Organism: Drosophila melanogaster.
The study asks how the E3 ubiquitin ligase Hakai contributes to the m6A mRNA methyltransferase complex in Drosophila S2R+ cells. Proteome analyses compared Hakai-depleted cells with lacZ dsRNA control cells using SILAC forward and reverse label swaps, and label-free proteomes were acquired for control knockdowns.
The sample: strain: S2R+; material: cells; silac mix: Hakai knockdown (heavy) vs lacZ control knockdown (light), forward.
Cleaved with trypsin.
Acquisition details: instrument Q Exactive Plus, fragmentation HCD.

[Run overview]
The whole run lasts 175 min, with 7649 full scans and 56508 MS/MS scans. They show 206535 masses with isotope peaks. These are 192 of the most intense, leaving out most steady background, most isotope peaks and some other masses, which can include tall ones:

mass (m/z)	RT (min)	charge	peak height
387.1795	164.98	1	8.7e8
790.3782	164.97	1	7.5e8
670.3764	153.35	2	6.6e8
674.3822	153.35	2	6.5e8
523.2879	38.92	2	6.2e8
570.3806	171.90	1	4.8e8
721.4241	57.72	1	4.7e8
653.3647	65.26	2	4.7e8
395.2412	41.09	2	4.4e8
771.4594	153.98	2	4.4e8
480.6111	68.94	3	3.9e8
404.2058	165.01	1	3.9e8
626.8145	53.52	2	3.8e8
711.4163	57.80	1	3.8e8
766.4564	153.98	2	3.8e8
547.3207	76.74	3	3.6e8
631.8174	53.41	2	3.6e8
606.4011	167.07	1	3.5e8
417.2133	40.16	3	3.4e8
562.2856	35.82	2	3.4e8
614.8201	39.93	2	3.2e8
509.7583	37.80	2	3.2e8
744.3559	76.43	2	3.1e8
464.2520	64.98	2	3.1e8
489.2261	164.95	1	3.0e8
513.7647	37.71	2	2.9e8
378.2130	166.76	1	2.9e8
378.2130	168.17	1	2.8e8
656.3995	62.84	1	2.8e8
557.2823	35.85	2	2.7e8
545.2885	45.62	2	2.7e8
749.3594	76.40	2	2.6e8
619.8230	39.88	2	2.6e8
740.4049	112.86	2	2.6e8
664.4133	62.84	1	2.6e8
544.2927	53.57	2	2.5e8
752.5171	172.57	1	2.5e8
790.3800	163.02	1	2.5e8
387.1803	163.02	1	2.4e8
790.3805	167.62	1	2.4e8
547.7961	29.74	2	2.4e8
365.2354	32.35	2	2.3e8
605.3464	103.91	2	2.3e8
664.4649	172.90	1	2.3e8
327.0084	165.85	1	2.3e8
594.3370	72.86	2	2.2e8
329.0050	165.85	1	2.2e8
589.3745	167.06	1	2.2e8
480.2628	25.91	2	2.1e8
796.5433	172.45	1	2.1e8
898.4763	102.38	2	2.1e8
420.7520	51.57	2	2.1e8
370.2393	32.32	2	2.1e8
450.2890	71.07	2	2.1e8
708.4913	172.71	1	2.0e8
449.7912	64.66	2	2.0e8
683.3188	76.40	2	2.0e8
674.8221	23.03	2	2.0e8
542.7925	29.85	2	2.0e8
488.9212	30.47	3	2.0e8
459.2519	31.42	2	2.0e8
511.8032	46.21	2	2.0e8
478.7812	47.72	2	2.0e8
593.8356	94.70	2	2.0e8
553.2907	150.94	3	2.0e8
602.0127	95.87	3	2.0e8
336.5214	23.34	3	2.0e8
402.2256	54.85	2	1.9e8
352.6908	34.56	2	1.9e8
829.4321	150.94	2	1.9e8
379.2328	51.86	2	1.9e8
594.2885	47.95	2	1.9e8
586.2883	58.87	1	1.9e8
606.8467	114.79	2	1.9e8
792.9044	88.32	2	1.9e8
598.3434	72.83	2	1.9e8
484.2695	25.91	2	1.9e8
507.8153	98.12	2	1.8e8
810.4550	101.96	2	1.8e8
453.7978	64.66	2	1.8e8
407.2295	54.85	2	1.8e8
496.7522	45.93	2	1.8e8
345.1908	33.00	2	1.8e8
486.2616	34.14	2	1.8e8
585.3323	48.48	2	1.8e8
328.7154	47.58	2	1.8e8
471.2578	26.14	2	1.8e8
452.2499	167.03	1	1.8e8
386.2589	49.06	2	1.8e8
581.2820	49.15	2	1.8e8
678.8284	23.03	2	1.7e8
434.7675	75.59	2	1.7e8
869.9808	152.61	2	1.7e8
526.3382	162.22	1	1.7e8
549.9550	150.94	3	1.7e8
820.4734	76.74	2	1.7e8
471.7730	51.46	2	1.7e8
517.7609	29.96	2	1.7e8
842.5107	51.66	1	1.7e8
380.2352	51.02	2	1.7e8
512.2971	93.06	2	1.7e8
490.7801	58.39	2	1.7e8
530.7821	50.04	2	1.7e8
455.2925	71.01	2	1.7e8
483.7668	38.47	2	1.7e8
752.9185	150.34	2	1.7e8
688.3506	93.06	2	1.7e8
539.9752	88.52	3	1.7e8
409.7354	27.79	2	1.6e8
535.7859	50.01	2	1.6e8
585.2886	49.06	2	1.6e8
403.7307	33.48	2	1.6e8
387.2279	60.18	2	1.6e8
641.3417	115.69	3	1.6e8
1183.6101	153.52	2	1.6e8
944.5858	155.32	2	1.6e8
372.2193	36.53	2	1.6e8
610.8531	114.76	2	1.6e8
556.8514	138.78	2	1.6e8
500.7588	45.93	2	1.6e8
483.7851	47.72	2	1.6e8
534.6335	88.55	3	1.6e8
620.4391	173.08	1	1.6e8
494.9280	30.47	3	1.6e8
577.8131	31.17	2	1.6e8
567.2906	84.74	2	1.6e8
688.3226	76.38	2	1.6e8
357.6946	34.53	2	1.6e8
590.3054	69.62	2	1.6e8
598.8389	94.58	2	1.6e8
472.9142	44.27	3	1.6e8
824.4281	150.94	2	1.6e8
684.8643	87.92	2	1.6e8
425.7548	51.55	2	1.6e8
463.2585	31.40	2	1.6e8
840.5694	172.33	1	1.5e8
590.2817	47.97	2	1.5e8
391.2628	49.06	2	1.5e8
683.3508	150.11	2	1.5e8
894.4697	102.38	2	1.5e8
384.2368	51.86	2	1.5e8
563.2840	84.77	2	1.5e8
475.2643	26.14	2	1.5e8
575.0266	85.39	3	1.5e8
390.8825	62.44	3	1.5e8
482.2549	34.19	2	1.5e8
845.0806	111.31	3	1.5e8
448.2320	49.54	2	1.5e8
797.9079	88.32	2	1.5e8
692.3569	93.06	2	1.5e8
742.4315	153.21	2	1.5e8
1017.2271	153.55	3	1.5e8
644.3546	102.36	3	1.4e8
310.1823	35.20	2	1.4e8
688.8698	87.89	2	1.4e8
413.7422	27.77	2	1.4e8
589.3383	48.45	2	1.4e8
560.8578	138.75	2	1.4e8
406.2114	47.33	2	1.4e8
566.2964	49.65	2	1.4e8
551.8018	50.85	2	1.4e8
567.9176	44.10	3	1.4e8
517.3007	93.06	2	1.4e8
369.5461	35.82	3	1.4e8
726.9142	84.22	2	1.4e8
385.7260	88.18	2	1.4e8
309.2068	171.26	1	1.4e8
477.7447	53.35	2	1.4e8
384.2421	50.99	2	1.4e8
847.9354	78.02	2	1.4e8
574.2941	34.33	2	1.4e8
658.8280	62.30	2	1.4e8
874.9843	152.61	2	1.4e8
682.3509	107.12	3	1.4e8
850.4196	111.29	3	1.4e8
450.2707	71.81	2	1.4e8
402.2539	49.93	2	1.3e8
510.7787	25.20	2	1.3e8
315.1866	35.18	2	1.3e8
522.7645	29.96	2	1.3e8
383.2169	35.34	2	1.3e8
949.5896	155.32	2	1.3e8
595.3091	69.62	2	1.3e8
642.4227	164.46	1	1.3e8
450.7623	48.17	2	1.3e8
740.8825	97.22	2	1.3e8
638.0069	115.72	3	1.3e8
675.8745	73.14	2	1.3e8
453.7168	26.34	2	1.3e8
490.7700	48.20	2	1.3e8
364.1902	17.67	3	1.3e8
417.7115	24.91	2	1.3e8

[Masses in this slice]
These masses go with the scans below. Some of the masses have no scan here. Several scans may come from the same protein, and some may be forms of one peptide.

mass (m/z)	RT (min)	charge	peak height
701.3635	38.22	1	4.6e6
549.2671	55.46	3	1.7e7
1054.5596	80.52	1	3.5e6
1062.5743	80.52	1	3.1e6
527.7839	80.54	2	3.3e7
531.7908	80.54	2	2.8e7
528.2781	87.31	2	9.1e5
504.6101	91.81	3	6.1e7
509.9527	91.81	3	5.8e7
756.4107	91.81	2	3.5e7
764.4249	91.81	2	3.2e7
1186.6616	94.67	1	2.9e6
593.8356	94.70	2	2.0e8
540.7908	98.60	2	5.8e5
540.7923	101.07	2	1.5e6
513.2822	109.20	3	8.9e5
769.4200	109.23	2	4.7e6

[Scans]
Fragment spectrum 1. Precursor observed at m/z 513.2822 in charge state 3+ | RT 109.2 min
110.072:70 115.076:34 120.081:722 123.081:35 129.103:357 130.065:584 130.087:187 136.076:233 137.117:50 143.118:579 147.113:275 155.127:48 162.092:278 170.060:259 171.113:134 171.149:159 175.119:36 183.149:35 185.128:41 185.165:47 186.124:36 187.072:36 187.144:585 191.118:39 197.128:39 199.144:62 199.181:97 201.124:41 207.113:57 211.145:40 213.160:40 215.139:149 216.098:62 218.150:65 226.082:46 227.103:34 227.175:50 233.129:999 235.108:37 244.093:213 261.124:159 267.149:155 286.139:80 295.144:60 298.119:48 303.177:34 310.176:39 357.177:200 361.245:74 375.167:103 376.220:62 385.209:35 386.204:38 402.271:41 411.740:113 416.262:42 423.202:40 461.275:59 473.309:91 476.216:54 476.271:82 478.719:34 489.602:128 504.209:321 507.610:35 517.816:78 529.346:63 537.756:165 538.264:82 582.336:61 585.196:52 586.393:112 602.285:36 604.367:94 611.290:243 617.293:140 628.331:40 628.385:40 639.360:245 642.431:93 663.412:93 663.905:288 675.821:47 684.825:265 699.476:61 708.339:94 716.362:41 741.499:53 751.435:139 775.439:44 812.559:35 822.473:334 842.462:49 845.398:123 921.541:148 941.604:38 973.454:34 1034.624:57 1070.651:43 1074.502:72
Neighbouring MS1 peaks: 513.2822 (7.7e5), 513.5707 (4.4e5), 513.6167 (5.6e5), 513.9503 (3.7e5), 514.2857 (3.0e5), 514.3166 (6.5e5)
Peak labels:
y1	147.113
y3	361.245
y4	476.271
y5	604.367
y6	751.435
y6 2+	376.220
y7	822.473
y7 2+	411.740
y8	921.541
y8 2+	461.275
y9	1034.624
y9 2+	517.816
y10 2+	582.336
y11 2+	639.360
b2	261.124
b3	375.167
b4	504.209
b5	617.293
b6	716.362
y1-H2O	129.103
y1-NH3	130.087
a2	233.129
a4	476.216
parent-NH3 3+	507.610
int NEL	357.177
immonium F	120.081
immonium Y	136.076
Candidate: [+26.0157]-AYNELVAFKDTIK
Reliability: very likely, 85%
Other contenders: anything else [long shot, 15%]

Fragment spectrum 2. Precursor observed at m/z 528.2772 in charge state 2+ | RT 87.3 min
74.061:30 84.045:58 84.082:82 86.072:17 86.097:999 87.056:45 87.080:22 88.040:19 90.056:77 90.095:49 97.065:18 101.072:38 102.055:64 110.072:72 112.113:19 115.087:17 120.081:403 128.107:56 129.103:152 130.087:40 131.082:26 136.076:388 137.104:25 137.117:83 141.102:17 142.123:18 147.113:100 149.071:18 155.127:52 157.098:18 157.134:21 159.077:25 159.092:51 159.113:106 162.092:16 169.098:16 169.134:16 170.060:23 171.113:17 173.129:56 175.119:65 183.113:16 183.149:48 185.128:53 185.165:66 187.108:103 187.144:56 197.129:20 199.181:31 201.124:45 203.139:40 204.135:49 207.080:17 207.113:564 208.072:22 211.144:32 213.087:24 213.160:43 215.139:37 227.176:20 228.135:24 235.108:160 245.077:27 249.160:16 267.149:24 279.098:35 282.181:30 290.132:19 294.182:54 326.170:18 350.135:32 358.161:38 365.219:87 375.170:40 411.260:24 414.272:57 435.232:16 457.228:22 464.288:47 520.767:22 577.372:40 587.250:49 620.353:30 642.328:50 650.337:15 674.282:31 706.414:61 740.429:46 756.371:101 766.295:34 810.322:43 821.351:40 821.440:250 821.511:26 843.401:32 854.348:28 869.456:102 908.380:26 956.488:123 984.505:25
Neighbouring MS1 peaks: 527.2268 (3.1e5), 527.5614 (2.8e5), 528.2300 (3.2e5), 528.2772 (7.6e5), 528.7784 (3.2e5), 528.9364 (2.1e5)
Peak labels:
y1	147.113
y2	294.182
y3	365.219
y4	464.288
y5	577.372
y6	706.414
y7	821.440
y8	984.505
b2	235.108
b3	350.135
y1-H2O	129.103
y1-NH3	130.087
a2	207.113
int VA	171.113
int LV-CO	185.165
int LV	213.160
int N[+0.9840]E	245.077
int YN[+0.9840]	279.098
int N[+0.9840]EL	358.161
int N[+0.9840]ELV	457.228
immonium E-H2O	84.045
immonium K-NH3	84.082
immonium L/I	86.097
immonium E	102.055
immonium F	120.081
immonium Y	136.076
Candidate: AYN[+0.9840]ELVAFK
Reliability: near certain, 99%

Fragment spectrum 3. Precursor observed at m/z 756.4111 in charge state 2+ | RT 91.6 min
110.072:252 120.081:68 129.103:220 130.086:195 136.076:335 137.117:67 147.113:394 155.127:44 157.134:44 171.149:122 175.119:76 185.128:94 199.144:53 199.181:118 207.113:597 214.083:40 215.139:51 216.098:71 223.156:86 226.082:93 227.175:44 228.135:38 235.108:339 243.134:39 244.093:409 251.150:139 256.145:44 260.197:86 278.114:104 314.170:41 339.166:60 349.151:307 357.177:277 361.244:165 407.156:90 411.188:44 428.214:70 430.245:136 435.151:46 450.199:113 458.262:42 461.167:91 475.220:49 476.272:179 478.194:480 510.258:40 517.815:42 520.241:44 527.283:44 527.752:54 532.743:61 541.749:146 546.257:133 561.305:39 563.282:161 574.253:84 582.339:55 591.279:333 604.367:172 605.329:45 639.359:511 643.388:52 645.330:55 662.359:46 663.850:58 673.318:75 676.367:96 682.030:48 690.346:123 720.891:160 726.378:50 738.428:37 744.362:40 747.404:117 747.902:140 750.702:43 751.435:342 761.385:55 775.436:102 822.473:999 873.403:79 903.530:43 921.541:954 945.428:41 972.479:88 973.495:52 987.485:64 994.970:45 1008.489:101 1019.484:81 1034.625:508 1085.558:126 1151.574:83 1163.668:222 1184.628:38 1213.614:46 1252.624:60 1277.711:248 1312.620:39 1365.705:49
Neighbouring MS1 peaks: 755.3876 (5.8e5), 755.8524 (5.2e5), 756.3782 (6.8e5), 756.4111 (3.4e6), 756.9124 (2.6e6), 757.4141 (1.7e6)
Compared with scan 1, the neutral mass is about 26.02 Da lighter. Shared peaks include scan 1's y5, y6, y7, y8, y9, y9 2+, y10 2+ and y11 2+. Moved by the same mass: that scan's b2 to 235.108, b3 to 349.151, b4 to 478.194, b5 to 591.279, b6 to 690.346.
Peak labels:
y1	147.113
y2	260.197
y3	361.244
y4	476.272
y5	604.367
y6	751.435
y7	822.473
y8	921.541
y9	1034.625
y9 2+	517.815
y10	1163.668
y10 2+	582.339
y11	1277.711
y11 2+	639.359
y12 2+	720.891
b2	235.108
b3	349.151
b4	478.194
b5	591.279
b6	690.346
b7	761.385
b10	1151.574
b11	1252.624
b12	1365.705
y1-H2O	129.103
y1-NH3	130.086
y4-H2O	458.262
y8-H2O	903.530
b4-NH3	461.167
b5-NH3	574.253
b6-NH3	673.318
b7-NH3	744.362
a2	207.113
a4	450.199
a5	563.282
parent-H2O 2+	747.404
parent-NH3 2+	747.902
int TI	215.139
int NE-CO	216.098
int NE-H2O	226.082
int EL	243.134
int NE	244.093
int YN	278.114
int NEL-H2O	339.166
int NEL	357.177
int YNE	407.156
int YNEL	520.241
immonium F	120.081
immonium Y	136.076
Candidate: AYNELVAFKDTIK
Reliability: near certain, 99%

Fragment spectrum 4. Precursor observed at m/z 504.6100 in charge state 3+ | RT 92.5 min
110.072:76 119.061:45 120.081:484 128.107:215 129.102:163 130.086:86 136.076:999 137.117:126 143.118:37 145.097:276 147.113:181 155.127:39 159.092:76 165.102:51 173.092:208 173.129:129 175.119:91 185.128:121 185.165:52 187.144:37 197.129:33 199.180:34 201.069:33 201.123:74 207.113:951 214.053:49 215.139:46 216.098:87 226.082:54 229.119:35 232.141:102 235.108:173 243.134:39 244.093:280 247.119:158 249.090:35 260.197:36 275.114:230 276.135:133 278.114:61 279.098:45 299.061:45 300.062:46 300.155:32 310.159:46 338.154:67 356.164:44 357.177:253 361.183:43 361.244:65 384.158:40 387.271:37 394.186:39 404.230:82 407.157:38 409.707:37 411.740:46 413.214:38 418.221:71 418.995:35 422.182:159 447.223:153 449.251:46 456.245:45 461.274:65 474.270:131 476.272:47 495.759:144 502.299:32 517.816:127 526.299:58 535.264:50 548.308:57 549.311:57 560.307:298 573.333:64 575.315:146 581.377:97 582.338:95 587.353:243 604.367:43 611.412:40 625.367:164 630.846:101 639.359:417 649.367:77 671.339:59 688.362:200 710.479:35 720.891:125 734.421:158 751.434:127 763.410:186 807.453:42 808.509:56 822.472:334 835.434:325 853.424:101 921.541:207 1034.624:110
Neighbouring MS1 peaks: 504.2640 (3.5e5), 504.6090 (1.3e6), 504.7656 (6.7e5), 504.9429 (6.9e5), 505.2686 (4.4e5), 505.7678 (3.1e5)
Same neutral mass as scan 3, in a different charge state. Recurring here: scan 3's y6, y7, y8, y9, y9 2+, y10 2+, y11 2+ and y12 2+.
Peak labels:
y1	147.113
y2	260.197
y3	361.244
y4	476.272
y5	604.367
y6	751.434
y7	822.472
y7 2+	411.740
y8	921.541
y8 2+	461.274
y9	1034.624
y9 2+	517.816
y10 2+	582.338
y11 2+	639.359
y12 2+	720.891
b2	235.108
y1-H2O	129.102
y1-NH3	130.086
y10-H2O 2+	573.333
y11-NH3 2+	630.846
a2	207.113
int TI-CO	187.144
int TI-H2O	197.129
int TI	215.139
int NE-CO	216.098
int NE-H2O	226.082
int EL	243.134
int NE	244.093
int YN	278.114
int NEL	357.177
int YNE	407.157
int NELV	456.245
immonium F	120.081
immonium Y	136.076
Candidate: AYNELVAFKDTIK
Reliability: near certain, 99%

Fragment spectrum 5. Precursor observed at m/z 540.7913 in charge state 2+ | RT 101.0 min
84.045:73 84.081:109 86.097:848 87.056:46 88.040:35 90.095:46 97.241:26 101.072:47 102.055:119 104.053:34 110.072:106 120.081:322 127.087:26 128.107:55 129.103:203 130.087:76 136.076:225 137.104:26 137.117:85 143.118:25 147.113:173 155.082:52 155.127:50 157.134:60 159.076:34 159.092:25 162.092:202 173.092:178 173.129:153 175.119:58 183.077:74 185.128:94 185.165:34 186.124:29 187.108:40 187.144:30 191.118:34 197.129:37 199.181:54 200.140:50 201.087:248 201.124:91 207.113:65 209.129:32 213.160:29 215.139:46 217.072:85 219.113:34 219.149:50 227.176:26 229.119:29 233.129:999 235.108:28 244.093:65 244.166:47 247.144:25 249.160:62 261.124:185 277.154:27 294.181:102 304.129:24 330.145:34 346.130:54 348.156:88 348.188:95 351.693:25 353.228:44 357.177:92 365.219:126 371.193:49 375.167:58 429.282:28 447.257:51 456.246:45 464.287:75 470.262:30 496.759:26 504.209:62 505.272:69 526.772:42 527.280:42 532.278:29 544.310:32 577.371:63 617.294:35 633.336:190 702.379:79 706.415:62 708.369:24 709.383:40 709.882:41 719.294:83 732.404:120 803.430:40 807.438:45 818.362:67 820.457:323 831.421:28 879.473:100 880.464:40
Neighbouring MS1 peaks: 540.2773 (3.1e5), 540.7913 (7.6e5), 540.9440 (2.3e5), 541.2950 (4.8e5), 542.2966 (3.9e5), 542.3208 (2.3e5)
Relative to scan 1, this peptide measures about 457.26 Da lighter. The peaks in common include that scan's b2, b3, b4, b5 and y1. Moved by the same mass: scan 1's y6 to 294.181 (y2 here), y7 to 365.219 (y3 here), y8 to 464.287 (y4 here), y9 to 577.371 (y5 here).
Peak labels:
y1	147.113
y2	294.181
y3	365.219
y4	464.287
y5	577.371
y6	706.415
y7	820.457
b2	261.124
b3	375.167
b4	504.209
b5	617.294
y1-H2O	129.103
y1-NH3	130.087
y2-NH3	277.154
y3-NH3	348.188
y4-NH3	447.257
y7-NH3	803.430
a2	233.129
parent-NH3 2+	532.278
int LV-CO	185.165
int AF-CO	191.118
int LV	213.160
int AF	219.113
int NE	244.093
int NEL	357.177
int NELV	456.246
immonium E-H2O	84.045
immonium K-NH3	84.081
immonium L/I	86.097
immonium N	87.056
immonium E	102.055
immonium F	120.081
immonium Y	136.076
Candidate: [+26.0157]-AYNELVAFK
Reliability: likely, 80%
Other contenders: anything else [long shot, 20%]

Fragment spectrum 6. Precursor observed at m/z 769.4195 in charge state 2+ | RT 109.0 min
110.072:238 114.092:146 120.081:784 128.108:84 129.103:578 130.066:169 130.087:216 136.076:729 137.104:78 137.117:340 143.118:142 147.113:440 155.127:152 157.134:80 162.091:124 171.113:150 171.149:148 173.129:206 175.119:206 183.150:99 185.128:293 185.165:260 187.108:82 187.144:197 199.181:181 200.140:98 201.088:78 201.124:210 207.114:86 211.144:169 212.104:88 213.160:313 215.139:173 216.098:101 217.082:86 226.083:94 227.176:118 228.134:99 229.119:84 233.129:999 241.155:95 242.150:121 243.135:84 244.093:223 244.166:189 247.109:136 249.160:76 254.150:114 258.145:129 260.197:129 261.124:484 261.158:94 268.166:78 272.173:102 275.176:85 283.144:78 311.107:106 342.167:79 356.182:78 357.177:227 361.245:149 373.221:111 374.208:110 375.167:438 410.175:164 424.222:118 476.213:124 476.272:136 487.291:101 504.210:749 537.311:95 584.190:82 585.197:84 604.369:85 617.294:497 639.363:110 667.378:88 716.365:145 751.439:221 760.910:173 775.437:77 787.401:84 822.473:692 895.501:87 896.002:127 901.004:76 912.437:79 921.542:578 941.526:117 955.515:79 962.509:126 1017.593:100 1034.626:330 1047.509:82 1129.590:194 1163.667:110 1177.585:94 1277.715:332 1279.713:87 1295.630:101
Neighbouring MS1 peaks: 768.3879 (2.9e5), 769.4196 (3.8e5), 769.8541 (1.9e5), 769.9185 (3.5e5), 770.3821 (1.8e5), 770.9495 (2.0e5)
The same neutral mass as scan 1, in a different charge state and at about the same time. Shared peaks include that scan's y3, y4, y5, y6, y7, y8, y9 and y11 2+.
Peak labels:
y1	147.113
y2	260.197
y3	361.245
y4	476.272
y5	604.369
y6	751.439
y7	822.473
y8	921.542
y9	1034.626
y10	1163.667
y11	1277.715
y11 2+	639.363
b2	261.124
b3	375.167
b4	504.210
b5	617.294
b6	716.365
b7	787.401
b10	1177.585
y1-H2O	129.103
y1-NH3	130.087
y9-NH3	1017.593
a2	233.129
a4	476.213
parent-NH3 2+	760.910
int VA-CO	143.118
int VA	171.113
int LV-CO	185.165
int TI-CO	187.144
int LV	213.160
int TI	215.139
int NE-CO	216.098
int DT	217.082
int NE-H2O	226.083
int EL	243.135
int NE	244.093
int NEL	357.177
immonium F	120.081
immonium Y	136.076
Candidate: [+26.0157]-AYNELVAFKDTIK
Reliability: very likely, 90%

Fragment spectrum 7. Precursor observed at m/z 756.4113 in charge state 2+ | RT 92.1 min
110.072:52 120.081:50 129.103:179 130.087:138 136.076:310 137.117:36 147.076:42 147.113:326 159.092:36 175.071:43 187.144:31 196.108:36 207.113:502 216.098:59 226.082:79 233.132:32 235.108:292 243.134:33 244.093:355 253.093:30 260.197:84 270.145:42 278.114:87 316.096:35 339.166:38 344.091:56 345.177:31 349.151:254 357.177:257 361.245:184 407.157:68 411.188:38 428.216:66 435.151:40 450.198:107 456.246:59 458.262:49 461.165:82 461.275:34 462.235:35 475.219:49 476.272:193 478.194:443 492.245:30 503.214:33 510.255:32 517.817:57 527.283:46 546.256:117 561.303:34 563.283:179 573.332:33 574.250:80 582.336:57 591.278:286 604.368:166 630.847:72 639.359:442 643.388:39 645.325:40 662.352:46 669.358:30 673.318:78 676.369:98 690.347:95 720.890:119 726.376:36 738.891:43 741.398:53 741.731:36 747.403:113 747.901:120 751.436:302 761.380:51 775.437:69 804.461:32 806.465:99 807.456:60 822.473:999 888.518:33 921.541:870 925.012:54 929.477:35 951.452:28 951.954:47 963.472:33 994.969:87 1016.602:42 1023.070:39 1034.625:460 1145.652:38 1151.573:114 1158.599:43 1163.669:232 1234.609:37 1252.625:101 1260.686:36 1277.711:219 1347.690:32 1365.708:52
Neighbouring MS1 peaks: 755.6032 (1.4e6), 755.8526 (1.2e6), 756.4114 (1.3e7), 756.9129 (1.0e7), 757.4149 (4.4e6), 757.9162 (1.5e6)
The same neutral mass as scan 4, in a different charge state and at about the same time. Shared peaks include that scan's y7, y8, y8 2+, y9, y9 2+, y10 2+, y11 2+ and y12 2+.
Peak labels:
y1	147.113
y2	260.197
y3	361.245
y4	476.272
y5	604.368
y6	751.436
y7	822.473
y8	921.541
y8 2+	461.275
y9	1034.625
y9 2+	517.817
y10	1163.669
y10 2+	582.336
y11	1277.711
y11 2+	639.359
y12 2+	720.890
b2	235.108
b3	349.151
b4	478.194
b5	591.278
b6	690.347
b7	761.380
b10	1151.573
b11	1252.625
b12	1365.708
y1-H2O	129.103
y1-NH3	130.087
y4-H2O	458.262
y7-H2O	804.461
y10-H2O	1145.652
y10-H2O 2+	573.332
y11-NH3	1260.686
y11-NH3 2+	630.847
b4-NH3	461.165
b5-NH3	574.250
b6-NH3	673.318
b11-H2O	1234.609
b12-H2O	1347.690
a2	207.113
a4	450.198
a5	563.283
a6	662.352
parent-H2O 2+	747.403
parent-NH3 2+	747.901
int NE-CO	216.098
int NE-H2O	226.082
int EL	243.134
int NE	244.093
int YN	278.114
int NEL-H2O	339.166
int KDT	345.177
int NEL	357.177
int YNE	407.157
int NELV	456.246
int AFKD	462.235
int FKDT	492.245
immonium F	120.081
immonium Y	136.076
Candidate: AYNELVAFKDTIK
Reliability: near certain, 99%

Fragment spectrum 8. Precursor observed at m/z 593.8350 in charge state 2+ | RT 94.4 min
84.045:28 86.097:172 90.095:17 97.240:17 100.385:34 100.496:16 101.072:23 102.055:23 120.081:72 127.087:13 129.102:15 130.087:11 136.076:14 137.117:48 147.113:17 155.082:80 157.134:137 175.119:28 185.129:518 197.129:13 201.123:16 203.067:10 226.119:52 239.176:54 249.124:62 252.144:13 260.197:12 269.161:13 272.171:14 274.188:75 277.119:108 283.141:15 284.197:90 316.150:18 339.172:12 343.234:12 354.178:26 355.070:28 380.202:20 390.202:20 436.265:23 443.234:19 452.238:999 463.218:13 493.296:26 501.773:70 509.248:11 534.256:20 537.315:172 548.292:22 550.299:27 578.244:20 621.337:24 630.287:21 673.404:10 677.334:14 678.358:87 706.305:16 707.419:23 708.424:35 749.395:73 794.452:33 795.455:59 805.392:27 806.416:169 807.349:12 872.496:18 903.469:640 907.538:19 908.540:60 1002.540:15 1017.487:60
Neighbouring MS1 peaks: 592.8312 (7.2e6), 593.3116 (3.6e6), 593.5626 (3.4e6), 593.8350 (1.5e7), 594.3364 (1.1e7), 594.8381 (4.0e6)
Peak labels:
y1	175.119
y2	274.188
y4	550.299
y5	621.337
y6	678.358
y7	749.395
y8	806.416
y9	903.469
y9 2+	452.238
y10	1002.540
y10 2+	501.773
b2	185.129
b3	284.197
y9-H2O 2+	443.234
a2	157.134
int PG-CO	127.087
int PG	155.082
int VP	197.129
int PGA	226.119
int FE-CO	249.124
int FE	277.119
int PGAG	283.141
int PGAGA	354.178
immonium E-H2O	84.045
immonium L/I	86.097
immonium E	102.055
immonium F	120.081
Candidate: ALVPGAGAFEVR
Reliability: near certain, 99%

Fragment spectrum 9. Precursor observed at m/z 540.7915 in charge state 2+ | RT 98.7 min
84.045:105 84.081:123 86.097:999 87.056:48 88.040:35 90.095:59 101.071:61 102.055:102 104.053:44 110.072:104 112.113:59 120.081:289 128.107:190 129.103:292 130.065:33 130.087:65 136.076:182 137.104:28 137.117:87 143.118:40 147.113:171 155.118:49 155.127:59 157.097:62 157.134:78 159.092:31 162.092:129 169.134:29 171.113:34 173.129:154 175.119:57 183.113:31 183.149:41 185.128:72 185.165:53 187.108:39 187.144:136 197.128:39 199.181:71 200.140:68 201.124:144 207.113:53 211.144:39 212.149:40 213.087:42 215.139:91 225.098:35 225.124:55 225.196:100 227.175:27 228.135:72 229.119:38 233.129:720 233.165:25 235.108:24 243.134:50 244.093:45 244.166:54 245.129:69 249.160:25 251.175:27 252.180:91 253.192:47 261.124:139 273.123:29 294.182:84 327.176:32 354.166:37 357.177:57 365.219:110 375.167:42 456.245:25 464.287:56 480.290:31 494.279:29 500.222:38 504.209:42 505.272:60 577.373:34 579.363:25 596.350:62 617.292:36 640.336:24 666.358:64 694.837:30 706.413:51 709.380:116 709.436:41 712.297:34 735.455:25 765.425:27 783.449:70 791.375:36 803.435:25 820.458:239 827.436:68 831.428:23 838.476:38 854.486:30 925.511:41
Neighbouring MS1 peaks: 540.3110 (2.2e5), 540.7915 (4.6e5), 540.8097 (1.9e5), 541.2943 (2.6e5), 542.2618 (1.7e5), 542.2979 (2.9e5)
Compared with scan 6, the neutral mass is about 457.26 Da lighter. Shared peaks include that scan's b2, b3, b4, b5 and y1. Moved by the same mass: scan 6's y6 to 294.182 (y2 here), y7 to 365.219 (y3 here), y8 to 464.287 (y4 here), y9 to 577.373 (y5 here), y10 to 706.413 (y6 here).
Peak labels:
y1	147.113
y2	294.182
y3	365.219
y4	464.287
y5	577.373
y6	706.413
y7	820.458
b2	261.124
b3	375.167
b4	504.209
b5	617.292
y1-H2O	129.103
y1-NH3	130.087
y7-NH3	803.435
a2	233.129
int NEL	357.177
int NELV	456.245
immonium E-H2O	84.045
immonium K-NH3	84.081
immonium L/I	86.097
immonium N	87.056
immonium E	102.055
immonium F	120.081
immonium Y	136.076
Candidate: [+26.0157]-AYNELVAFK
Reliability: likely, 75%
Other contenders: anything else [long shot, 25%]

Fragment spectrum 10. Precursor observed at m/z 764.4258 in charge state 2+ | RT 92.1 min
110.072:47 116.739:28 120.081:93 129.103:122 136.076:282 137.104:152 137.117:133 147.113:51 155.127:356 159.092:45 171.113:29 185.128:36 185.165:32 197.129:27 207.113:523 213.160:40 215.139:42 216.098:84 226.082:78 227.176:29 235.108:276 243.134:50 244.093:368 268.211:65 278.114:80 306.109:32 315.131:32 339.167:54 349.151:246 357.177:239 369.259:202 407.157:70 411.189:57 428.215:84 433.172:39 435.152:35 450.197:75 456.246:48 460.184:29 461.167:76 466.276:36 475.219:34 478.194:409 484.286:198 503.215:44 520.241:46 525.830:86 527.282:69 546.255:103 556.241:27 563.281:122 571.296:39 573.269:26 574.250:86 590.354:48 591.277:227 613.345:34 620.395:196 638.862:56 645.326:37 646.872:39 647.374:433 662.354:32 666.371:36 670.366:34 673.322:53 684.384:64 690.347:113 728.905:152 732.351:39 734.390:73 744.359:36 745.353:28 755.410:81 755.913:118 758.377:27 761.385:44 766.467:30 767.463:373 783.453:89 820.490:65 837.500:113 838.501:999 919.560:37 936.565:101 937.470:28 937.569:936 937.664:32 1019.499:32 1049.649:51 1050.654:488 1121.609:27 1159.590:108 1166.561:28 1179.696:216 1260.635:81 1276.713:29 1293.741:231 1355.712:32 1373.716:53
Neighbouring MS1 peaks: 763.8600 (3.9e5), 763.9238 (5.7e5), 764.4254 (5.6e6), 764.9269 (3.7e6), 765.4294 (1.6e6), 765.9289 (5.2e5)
Relative to scan 4, the neutral mass is about 16.03 Da heavier. Recurring here: scan 4's b2. Shifted by that mass: scan 4's y5 to 620.395, y6 to 767.463, y7 to 838.501, y8 to 937.569, y9 to 1050.654.
Peak labels:
y1	155.127
y2	268.211
y3	369.259
y4	484.286
y5	620.395
y6	767.463
y7	838.501
y8	937.569
y9	1050.654
y9 2+	525.830
y10	1179.696
y10 2+	590.354
y11	1293.741
y11 2+	647.374
y12 2+	728.905
b2	235.108
b3	349.151
b4	478.194
b5	591.277
b6	690.347
b7	761.385
b10	1159.590
b11	1260.635
b12	1373.716
y1-H2O	137.117
y4-H2O	466.276
y7-H2O	820.490
y8-H2O	919.560
y11-NH3	1276.713
y11-NH3 2+	638.862
b4-H2O	460.184
b4-NH3	461.167
b5-H2O	573.269
b5-NH3	574.250
b6-NH3	673.322
b7-NH3	744.359
b10-H2O 2+	571.296
b12-H2O	1355.712
a2	207.113
a4	450.197
a5	563.281
a6	662.354
parent-NH3 2+	755.913
int VA	171.113
int LV-CO	185.165
int TI-H2O	197.129
int LV	213.160
int TI	215.139
int NE-CO	216.098
int NE-H2O	226.082
int EL	243.134
int NE	244.093
int YN	278.114
int NEL-H2O	339.167
int NEL	357.177
int YNE	407.157
int NELV	456.246
int YNEL	520.241
immonium F	120.081
immonium Y	136.076
Candidate: AYNELVAFK[+8.0142]DTIK[+8.0142]
Reliability: near certain, 99%

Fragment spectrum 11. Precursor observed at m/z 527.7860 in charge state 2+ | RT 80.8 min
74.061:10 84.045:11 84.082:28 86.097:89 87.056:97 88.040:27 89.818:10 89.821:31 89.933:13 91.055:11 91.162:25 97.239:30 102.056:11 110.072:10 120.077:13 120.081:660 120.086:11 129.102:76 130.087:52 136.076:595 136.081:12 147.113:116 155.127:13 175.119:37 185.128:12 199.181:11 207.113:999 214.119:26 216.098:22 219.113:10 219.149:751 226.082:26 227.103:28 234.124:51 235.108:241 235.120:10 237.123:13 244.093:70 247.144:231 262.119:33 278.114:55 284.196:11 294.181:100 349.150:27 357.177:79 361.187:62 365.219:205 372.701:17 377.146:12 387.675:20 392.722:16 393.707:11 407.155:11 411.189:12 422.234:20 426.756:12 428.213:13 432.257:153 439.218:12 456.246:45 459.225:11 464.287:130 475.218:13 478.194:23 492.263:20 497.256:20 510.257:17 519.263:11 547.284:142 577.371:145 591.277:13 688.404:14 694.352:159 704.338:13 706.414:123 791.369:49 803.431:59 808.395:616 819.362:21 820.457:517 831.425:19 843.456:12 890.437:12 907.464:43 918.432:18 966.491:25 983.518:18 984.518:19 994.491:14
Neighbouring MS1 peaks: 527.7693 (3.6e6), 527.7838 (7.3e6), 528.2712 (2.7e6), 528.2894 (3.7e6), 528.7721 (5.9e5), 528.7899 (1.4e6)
Compared with scan 2, the neutral mass is about 0.98 Da lighter. Shared peaks include that scan's b2, y1, y2, y3, y4, y5 and y6. Moved by the same mass: that scan's b3 to 349.150, y7 to 820.457, y8 to 983.518.
Peak labels:
y1	147.113
y2	294.181
y3	365.219
y4	464.287
y5	577.371
y6	706.414
y7	820.457
y8	983.518
y8 2+	492.263
b2	235.108
b3	349.150
b4	478.194
b5	591.277
y1-H2O	129.102
y1-NH3	130.087
y6-H2O	688.404
y7-NH3	803.431
y8-NH3	966.491
b8-H2O	890.437
a2	207.113
int NE-CO	216.098
int AF	219.113
int NE-H2O	226.082
int NE	244.093
int YN	278.114
int LVA	284.196
int NEL	357.177
int YNE	407.155
int NELV	456.246
immonium E-H2O	84.045
immonium K-NH3	84.082
immonium L/I	86.097
immonium N	87.056
immonium E	102.056
immonium F	120.081
immonium Y	136.076
y8 iso1	984.518
Candidate: AYNELVAFK
Reliability: near certain, 99%
Probable second peptide in the scan: FVNFDGSLR/2 at m/z 527.77, with y1 175.119, b2 247.144, b3 361.187, y4 432.257, y5 547.284, y6 694.352, y7 808.395, y8 907.464

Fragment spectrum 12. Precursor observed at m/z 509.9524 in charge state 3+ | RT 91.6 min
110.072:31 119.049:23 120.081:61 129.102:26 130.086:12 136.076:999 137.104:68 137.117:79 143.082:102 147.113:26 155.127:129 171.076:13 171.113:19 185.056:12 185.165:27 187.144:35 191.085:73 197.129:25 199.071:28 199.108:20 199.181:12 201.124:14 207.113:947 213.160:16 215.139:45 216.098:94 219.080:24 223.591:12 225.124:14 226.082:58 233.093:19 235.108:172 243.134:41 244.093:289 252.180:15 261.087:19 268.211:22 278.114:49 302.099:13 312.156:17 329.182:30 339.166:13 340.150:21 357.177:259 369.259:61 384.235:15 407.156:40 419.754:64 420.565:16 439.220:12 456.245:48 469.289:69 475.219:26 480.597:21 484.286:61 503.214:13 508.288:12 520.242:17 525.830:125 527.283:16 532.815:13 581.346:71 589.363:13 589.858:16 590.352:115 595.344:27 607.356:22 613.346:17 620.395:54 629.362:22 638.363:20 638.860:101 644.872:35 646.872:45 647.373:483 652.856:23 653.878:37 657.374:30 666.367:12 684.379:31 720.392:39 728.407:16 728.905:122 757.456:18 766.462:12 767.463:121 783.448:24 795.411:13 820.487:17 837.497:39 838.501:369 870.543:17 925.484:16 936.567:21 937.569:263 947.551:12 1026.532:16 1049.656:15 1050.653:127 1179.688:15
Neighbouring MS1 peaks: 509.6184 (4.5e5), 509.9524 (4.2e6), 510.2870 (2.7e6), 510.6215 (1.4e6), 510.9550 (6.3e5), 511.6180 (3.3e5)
The same neutral mass as scan 10, in a different charge state. The peaks in common include scan 10's y7, y8, y9, y9 2+, y10, y10 2+, y11 2+ and y12 2+.
Peak labels:
y1	155.127
y2	268.211
y3	369.259
y4	484.286
y5	620.395
y6	767.463
y6 2+	384.235
y7	838.501
y7 2+	419.754
y8	937.569
y8 2+	469.289
y9	1050.653
y9 2+	525.830
y10	1179.688
y10 2+	590.352
y11 2+	647.373
y12 2+	728.905
b2	235.108
y1-H2O	137.117
y7-H2O	820.487
y10-H2O 2+	581.346
y11-H2O 2+	638.363
y11-NH3 2+	638.860
y12-NH3 2+	720.392
a2	207.113
int VA	171.113
int LV-CO	185.165
int TI-CO	187.144
int TI-H2O	197.129
int LV	213.160
int TI	215.139
int NE-CO	216.098
int EL-H2O	225.124
int NE-H2O	226.082
int EL	243.134
int NE	244.093
int YN	278.114
int NEL-H2O	339.166
int NEL	357.177
int YNE	407.156
int NELV	456.245
int YNEL	520.242
immonium F	120.081
immonium Y	136.076
Candidate: AYNELVAFK[+8.0142]DTIK[+8.0142]
Reliability: near certain, 99%

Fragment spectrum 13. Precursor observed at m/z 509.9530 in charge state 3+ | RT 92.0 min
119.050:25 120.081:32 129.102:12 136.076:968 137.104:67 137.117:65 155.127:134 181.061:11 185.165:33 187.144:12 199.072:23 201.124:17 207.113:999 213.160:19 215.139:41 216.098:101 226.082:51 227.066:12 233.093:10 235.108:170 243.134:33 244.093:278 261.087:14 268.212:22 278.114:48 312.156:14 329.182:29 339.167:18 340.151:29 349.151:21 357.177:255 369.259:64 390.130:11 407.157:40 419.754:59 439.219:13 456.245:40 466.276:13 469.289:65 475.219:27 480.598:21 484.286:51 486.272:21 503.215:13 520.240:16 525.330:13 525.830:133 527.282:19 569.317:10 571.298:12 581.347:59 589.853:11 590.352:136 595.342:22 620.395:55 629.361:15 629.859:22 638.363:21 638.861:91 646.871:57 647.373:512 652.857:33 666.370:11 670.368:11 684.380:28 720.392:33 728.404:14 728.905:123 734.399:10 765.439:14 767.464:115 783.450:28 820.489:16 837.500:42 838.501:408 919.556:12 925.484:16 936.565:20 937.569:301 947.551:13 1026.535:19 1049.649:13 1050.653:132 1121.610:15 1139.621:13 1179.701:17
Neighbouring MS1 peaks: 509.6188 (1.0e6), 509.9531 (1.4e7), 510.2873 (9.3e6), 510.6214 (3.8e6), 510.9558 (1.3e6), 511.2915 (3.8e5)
The same neutral mass as scan 10, in a different charge state and at about the same time. Recurring here: scan 10's y7, y8, y9, y9 2+, y10, y10 2+, y11 2+ and y12 2+.
Peak labels:
y1	155.127
y2	268.212
y3	369.259
y4	484.286
y5	620.395
y6	767.464
y7	838.501
y7 2+	419.754
y8	937.569
y8 2+	469.289
y9	1050.653
y9 2+	525.830
y10	1179.701
y10 2+	590.352
y11 2+	647.373
y12 2+	728.905
y12 3+	486.272
b2	235.108
b3	349.151
y1-H2O	137.117
y4-H2O	466.276
y7-H2O	820.489
y8-H2O	919.556
y10-H2O 2+	581.347
y11-H2O 2+	638.363
y11-NH3 2+	638.861
y12-NH3 2+	720.392
b10-H2O 2+	571.298
a2	207.113
int LV-CO	185.165
int TI-CO	187.144
int LV	213.160
int TI	215.139
int NE-CO	216.098
int NE-H2O	226.082
int EL	243.134
int NE	244.093
int YN	278.114
int NEL-H2O	339.167
int NEL	357.177
int YNE	407.157
int NELV	456.245
int YNEL	520.240
immonium F	120.081
immonium Y	136.076
Candidate: AYNELVAFK[+8.0142]DTIK[+8.0142]
Reliability: near certain, 99%

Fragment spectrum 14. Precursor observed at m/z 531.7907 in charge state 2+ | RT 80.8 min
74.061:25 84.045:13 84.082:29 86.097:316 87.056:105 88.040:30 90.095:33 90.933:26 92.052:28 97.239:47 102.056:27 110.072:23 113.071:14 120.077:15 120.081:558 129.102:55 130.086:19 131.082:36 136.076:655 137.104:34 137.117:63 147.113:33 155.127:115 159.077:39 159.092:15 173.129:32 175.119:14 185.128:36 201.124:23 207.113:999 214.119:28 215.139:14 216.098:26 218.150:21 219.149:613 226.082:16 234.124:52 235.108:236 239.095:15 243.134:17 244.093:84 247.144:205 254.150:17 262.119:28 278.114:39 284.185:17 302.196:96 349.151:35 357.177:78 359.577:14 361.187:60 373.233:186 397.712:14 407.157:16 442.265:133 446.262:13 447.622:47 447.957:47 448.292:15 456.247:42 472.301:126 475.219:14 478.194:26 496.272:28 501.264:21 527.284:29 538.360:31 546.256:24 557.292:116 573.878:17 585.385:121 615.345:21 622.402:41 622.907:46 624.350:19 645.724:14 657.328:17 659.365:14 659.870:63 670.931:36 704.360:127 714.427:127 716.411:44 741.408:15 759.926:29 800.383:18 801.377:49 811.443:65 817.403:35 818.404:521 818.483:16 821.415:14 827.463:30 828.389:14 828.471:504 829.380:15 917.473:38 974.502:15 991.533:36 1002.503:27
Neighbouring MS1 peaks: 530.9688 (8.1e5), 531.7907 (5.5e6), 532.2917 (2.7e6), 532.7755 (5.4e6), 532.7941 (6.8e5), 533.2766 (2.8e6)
Against scan 11, this peptide measures about 8.01 Da heavier. The peaks in common include scan 11's b2, b3 and b4. Moved by the same mass: that scan's y1 to 155.127, y2 to 302.196, y3 to 373.233, y4 to 472.301, y5 to 585.385.
Peak labels:
y1	155.127
y2	302.196
y3	373.233
y4	472.301
y5	585.385
y6	714.427
y7	828.471
y8	991.533
y8 2+	496.272
b2	235.108
b3	349.151
b4	478.194
y1-H2O	137.117
y2-H2O	284.185
y7-NH3	811.443
y8-NH3	974.502
a2	207.113
int EL-CO	215.139
int NE-CO	216.098
int NE-H2O	226.082
int EL	243.134
int NE	244.093
int YN	278.114
int NEL	357.177
int YNE	407.157
int NELV	456.247
immonium E-H2O	84.045
immonium L/I	86.097
immonium N	87.056
immonium E	102.056
immonium F	120.081
immonium Y	136.076
Candidate: AYNELVAFK[+8.0142]
Reliability: near certain, 99%

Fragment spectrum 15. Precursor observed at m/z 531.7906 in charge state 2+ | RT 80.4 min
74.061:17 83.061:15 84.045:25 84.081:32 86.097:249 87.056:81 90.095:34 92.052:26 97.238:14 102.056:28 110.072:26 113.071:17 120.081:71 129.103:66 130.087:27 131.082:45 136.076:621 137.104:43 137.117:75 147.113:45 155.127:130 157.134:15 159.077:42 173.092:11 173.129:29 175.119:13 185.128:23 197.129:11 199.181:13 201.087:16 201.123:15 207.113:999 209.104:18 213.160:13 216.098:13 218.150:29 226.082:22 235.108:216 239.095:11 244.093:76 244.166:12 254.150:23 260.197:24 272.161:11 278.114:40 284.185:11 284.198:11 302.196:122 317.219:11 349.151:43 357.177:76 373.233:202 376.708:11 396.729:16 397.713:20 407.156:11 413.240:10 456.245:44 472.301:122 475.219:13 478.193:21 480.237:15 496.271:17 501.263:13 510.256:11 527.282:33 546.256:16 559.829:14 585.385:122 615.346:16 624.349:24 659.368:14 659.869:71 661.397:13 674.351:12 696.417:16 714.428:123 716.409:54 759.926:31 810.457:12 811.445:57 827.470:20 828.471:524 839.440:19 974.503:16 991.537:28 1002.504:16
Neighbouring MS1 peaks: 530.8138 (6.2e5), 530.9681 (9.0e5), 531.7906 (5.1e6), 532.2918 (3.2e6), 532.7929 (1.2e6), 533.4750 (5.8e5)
The same precursor as scan 14 and at about the same time. Recurring here: scan 14's y2, y3, y4, y5, y6, y7, y8 and y8 2+.
Peak labels:
y1	155.127
y2	302.196
y3	373.233
y4	472.301
y5	585.385
y6	714.428
y7	828.471
y8	991.537
y8 2+	496.271
b2	235.108
b3	349.151
b4	478.193
y1-H2O	137.117
y2-H2O	284.185
y6-H2O	696.417
y7-H2O	810.457
y7-NH3	811.445
y8-NH3	974.503
a2	207.113
int LV	213.160
int NE-CO	216.098
int NE-H2O	226.082
int NE	244.093
int YN	278.114
int LVA	284.198
int NEL	357.177
int YNE	407.156
int ELVA	413.240
int NELV	456.245
immonium E-H2O	84.045
immonium L/I	86.097
immonium N	87.056
immonium E	102.056
immonium F	120.081
immonium Y	136.076
Candidate: AYNELVAFK[+8.0142]
Reliability: near certain, 99%

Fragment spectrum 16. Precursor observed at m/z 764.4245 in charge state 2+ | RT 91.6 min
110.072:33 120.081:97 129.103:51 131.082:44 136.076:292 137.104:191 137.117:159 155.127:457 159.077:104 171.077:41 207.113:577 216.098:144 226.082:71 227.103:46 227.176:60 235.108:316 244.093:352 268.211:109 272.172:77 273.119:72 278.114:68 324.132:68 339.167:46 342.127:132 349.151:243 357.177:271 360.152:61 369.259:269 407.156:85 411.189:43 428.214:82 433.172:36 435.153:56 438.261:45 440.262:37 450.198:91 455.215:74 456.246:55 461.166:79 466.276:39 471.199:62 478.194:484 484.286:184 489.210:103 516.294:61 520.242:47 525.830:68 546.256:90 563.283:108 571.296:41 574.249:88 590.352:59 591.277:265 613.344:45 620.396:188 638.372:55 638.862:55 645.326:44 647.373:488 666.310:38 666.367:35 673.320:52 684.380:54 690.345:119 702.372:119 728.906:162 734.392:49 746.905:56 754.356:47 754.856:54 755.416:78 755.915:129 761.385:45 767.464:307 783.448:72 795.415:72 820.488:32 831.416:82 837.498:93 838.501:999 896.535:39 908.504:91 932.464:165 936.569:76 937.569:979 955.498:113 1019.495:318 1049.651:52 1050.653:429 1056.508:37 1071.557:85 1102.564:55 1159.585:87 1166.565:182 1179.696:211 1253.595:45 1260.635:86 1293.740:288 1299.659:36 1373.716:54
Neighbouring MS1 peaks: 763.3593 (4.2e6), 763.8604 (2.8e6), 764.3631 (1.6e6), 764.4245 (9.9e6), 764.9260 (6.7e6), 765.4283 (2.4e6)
Same neutral mass as scan 12, at another charge and at about the same time. Shared peaks include scan 12's y7, y8, y9, y9 2+, y10, y10 2+, y11 2+ and y12 2+.
Peak labels:
y1	155.127
y2	268.211
y3	369.259
y4	484.286
y5	620.396
y6	767.464
y7	838.501
y8	937.569
y9	1050.653
y9 2+	525.830
y10	1179.696
y10 2+	590.352
y11	1293.740
y11 2+	647.373
y12 2+	728.906
b2	235.108
b3	349.151
b4	478.194
b5	591.277
b6	690.345
b7	761.385
b10	1159.585
b11	1260.635
b12	1373.716
y1-H2O	137.117
y4-H2O	466.276
y7-H2O	820.488
y11-H2O 2+	638.372
y11-NH3 2+	638.862
b4-NH3	461.166
b5-NH3	574.249
b6-NH3	673.320
b10-H2O 2+	571.296
a2	207.113
a4	450.198
a5	563.283
parent-H2O 2+	755.416
parent-NH3 2+	755.915
int NE-CO	216.098
int NE-H2O	226.082
int NE	244.093
int YN	278.114
int NEL-H2O	339.167
int NEL	357.177
int YNE	407.156
int NELV	456.246
int YNEL	520.242
immonium F	120.081
immonium Y	136.076
Candidate: AYNELVAFK[+8.0142]DTIK[+8.0142]
Reliability: near certain, 99%

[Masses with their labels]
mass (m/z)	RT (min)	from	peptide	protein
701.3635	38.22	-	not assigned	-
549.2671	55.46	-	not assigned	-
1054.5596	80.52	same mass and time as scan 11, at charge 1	AYNELVAFK	CCT6
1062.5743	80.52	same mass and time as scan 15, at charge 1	AYNELVAFK[+8.0142]	CCT6
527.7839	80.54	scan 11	AYNELVAFK	CCT6
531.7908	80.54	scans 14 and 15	AYNELVAFK[+8.0142]	CCT6
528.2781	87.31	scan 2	AYN[+0.9840]ELVAFK	CCT6
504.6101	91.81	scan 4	AYNELVAFKDTIK	CCT6
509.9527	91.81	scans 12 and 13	AYNELVAFK[+8.0142]DTIK[+8.0142]	CCT6
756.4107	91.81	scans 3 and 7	AYNELVAFKDTIK	CCT6
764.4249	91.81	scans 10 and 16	AYNELVAFK[+8.0142]DTIK[+8.0142]	CCT6
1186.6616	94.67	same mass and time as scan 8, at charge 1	ALVPGAGAFEVR	CCT6
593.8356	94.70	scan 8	ALVPGAGAFEVR	CCT6
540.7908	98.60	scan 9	[+26.0157]-AYNELVAFK (uncertain)	CCT6, if the peptide is right
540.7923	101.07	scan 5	[+26.0157]-AYNELVAFK (uncertain)	CCT6, if the peptide is right
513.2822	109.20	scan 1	[+26.0157]-AYNELVAFKDTIK	CCT6
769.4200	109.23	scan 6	[+26.0157]-AYNELVAFKDTIK	CCT6

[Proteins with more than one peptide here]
- Scans 1, 2, 3, 4, 6, 7, 8, 10, 11, 12, 13, 14, 15 and 16: 3 peptides of Chaperonin containing TCP1 subunit 6 (CCT6, Q9VXQ5). These scans cover residues 408-432 of its 533 residues. Scans 5 and 9 may belong here too.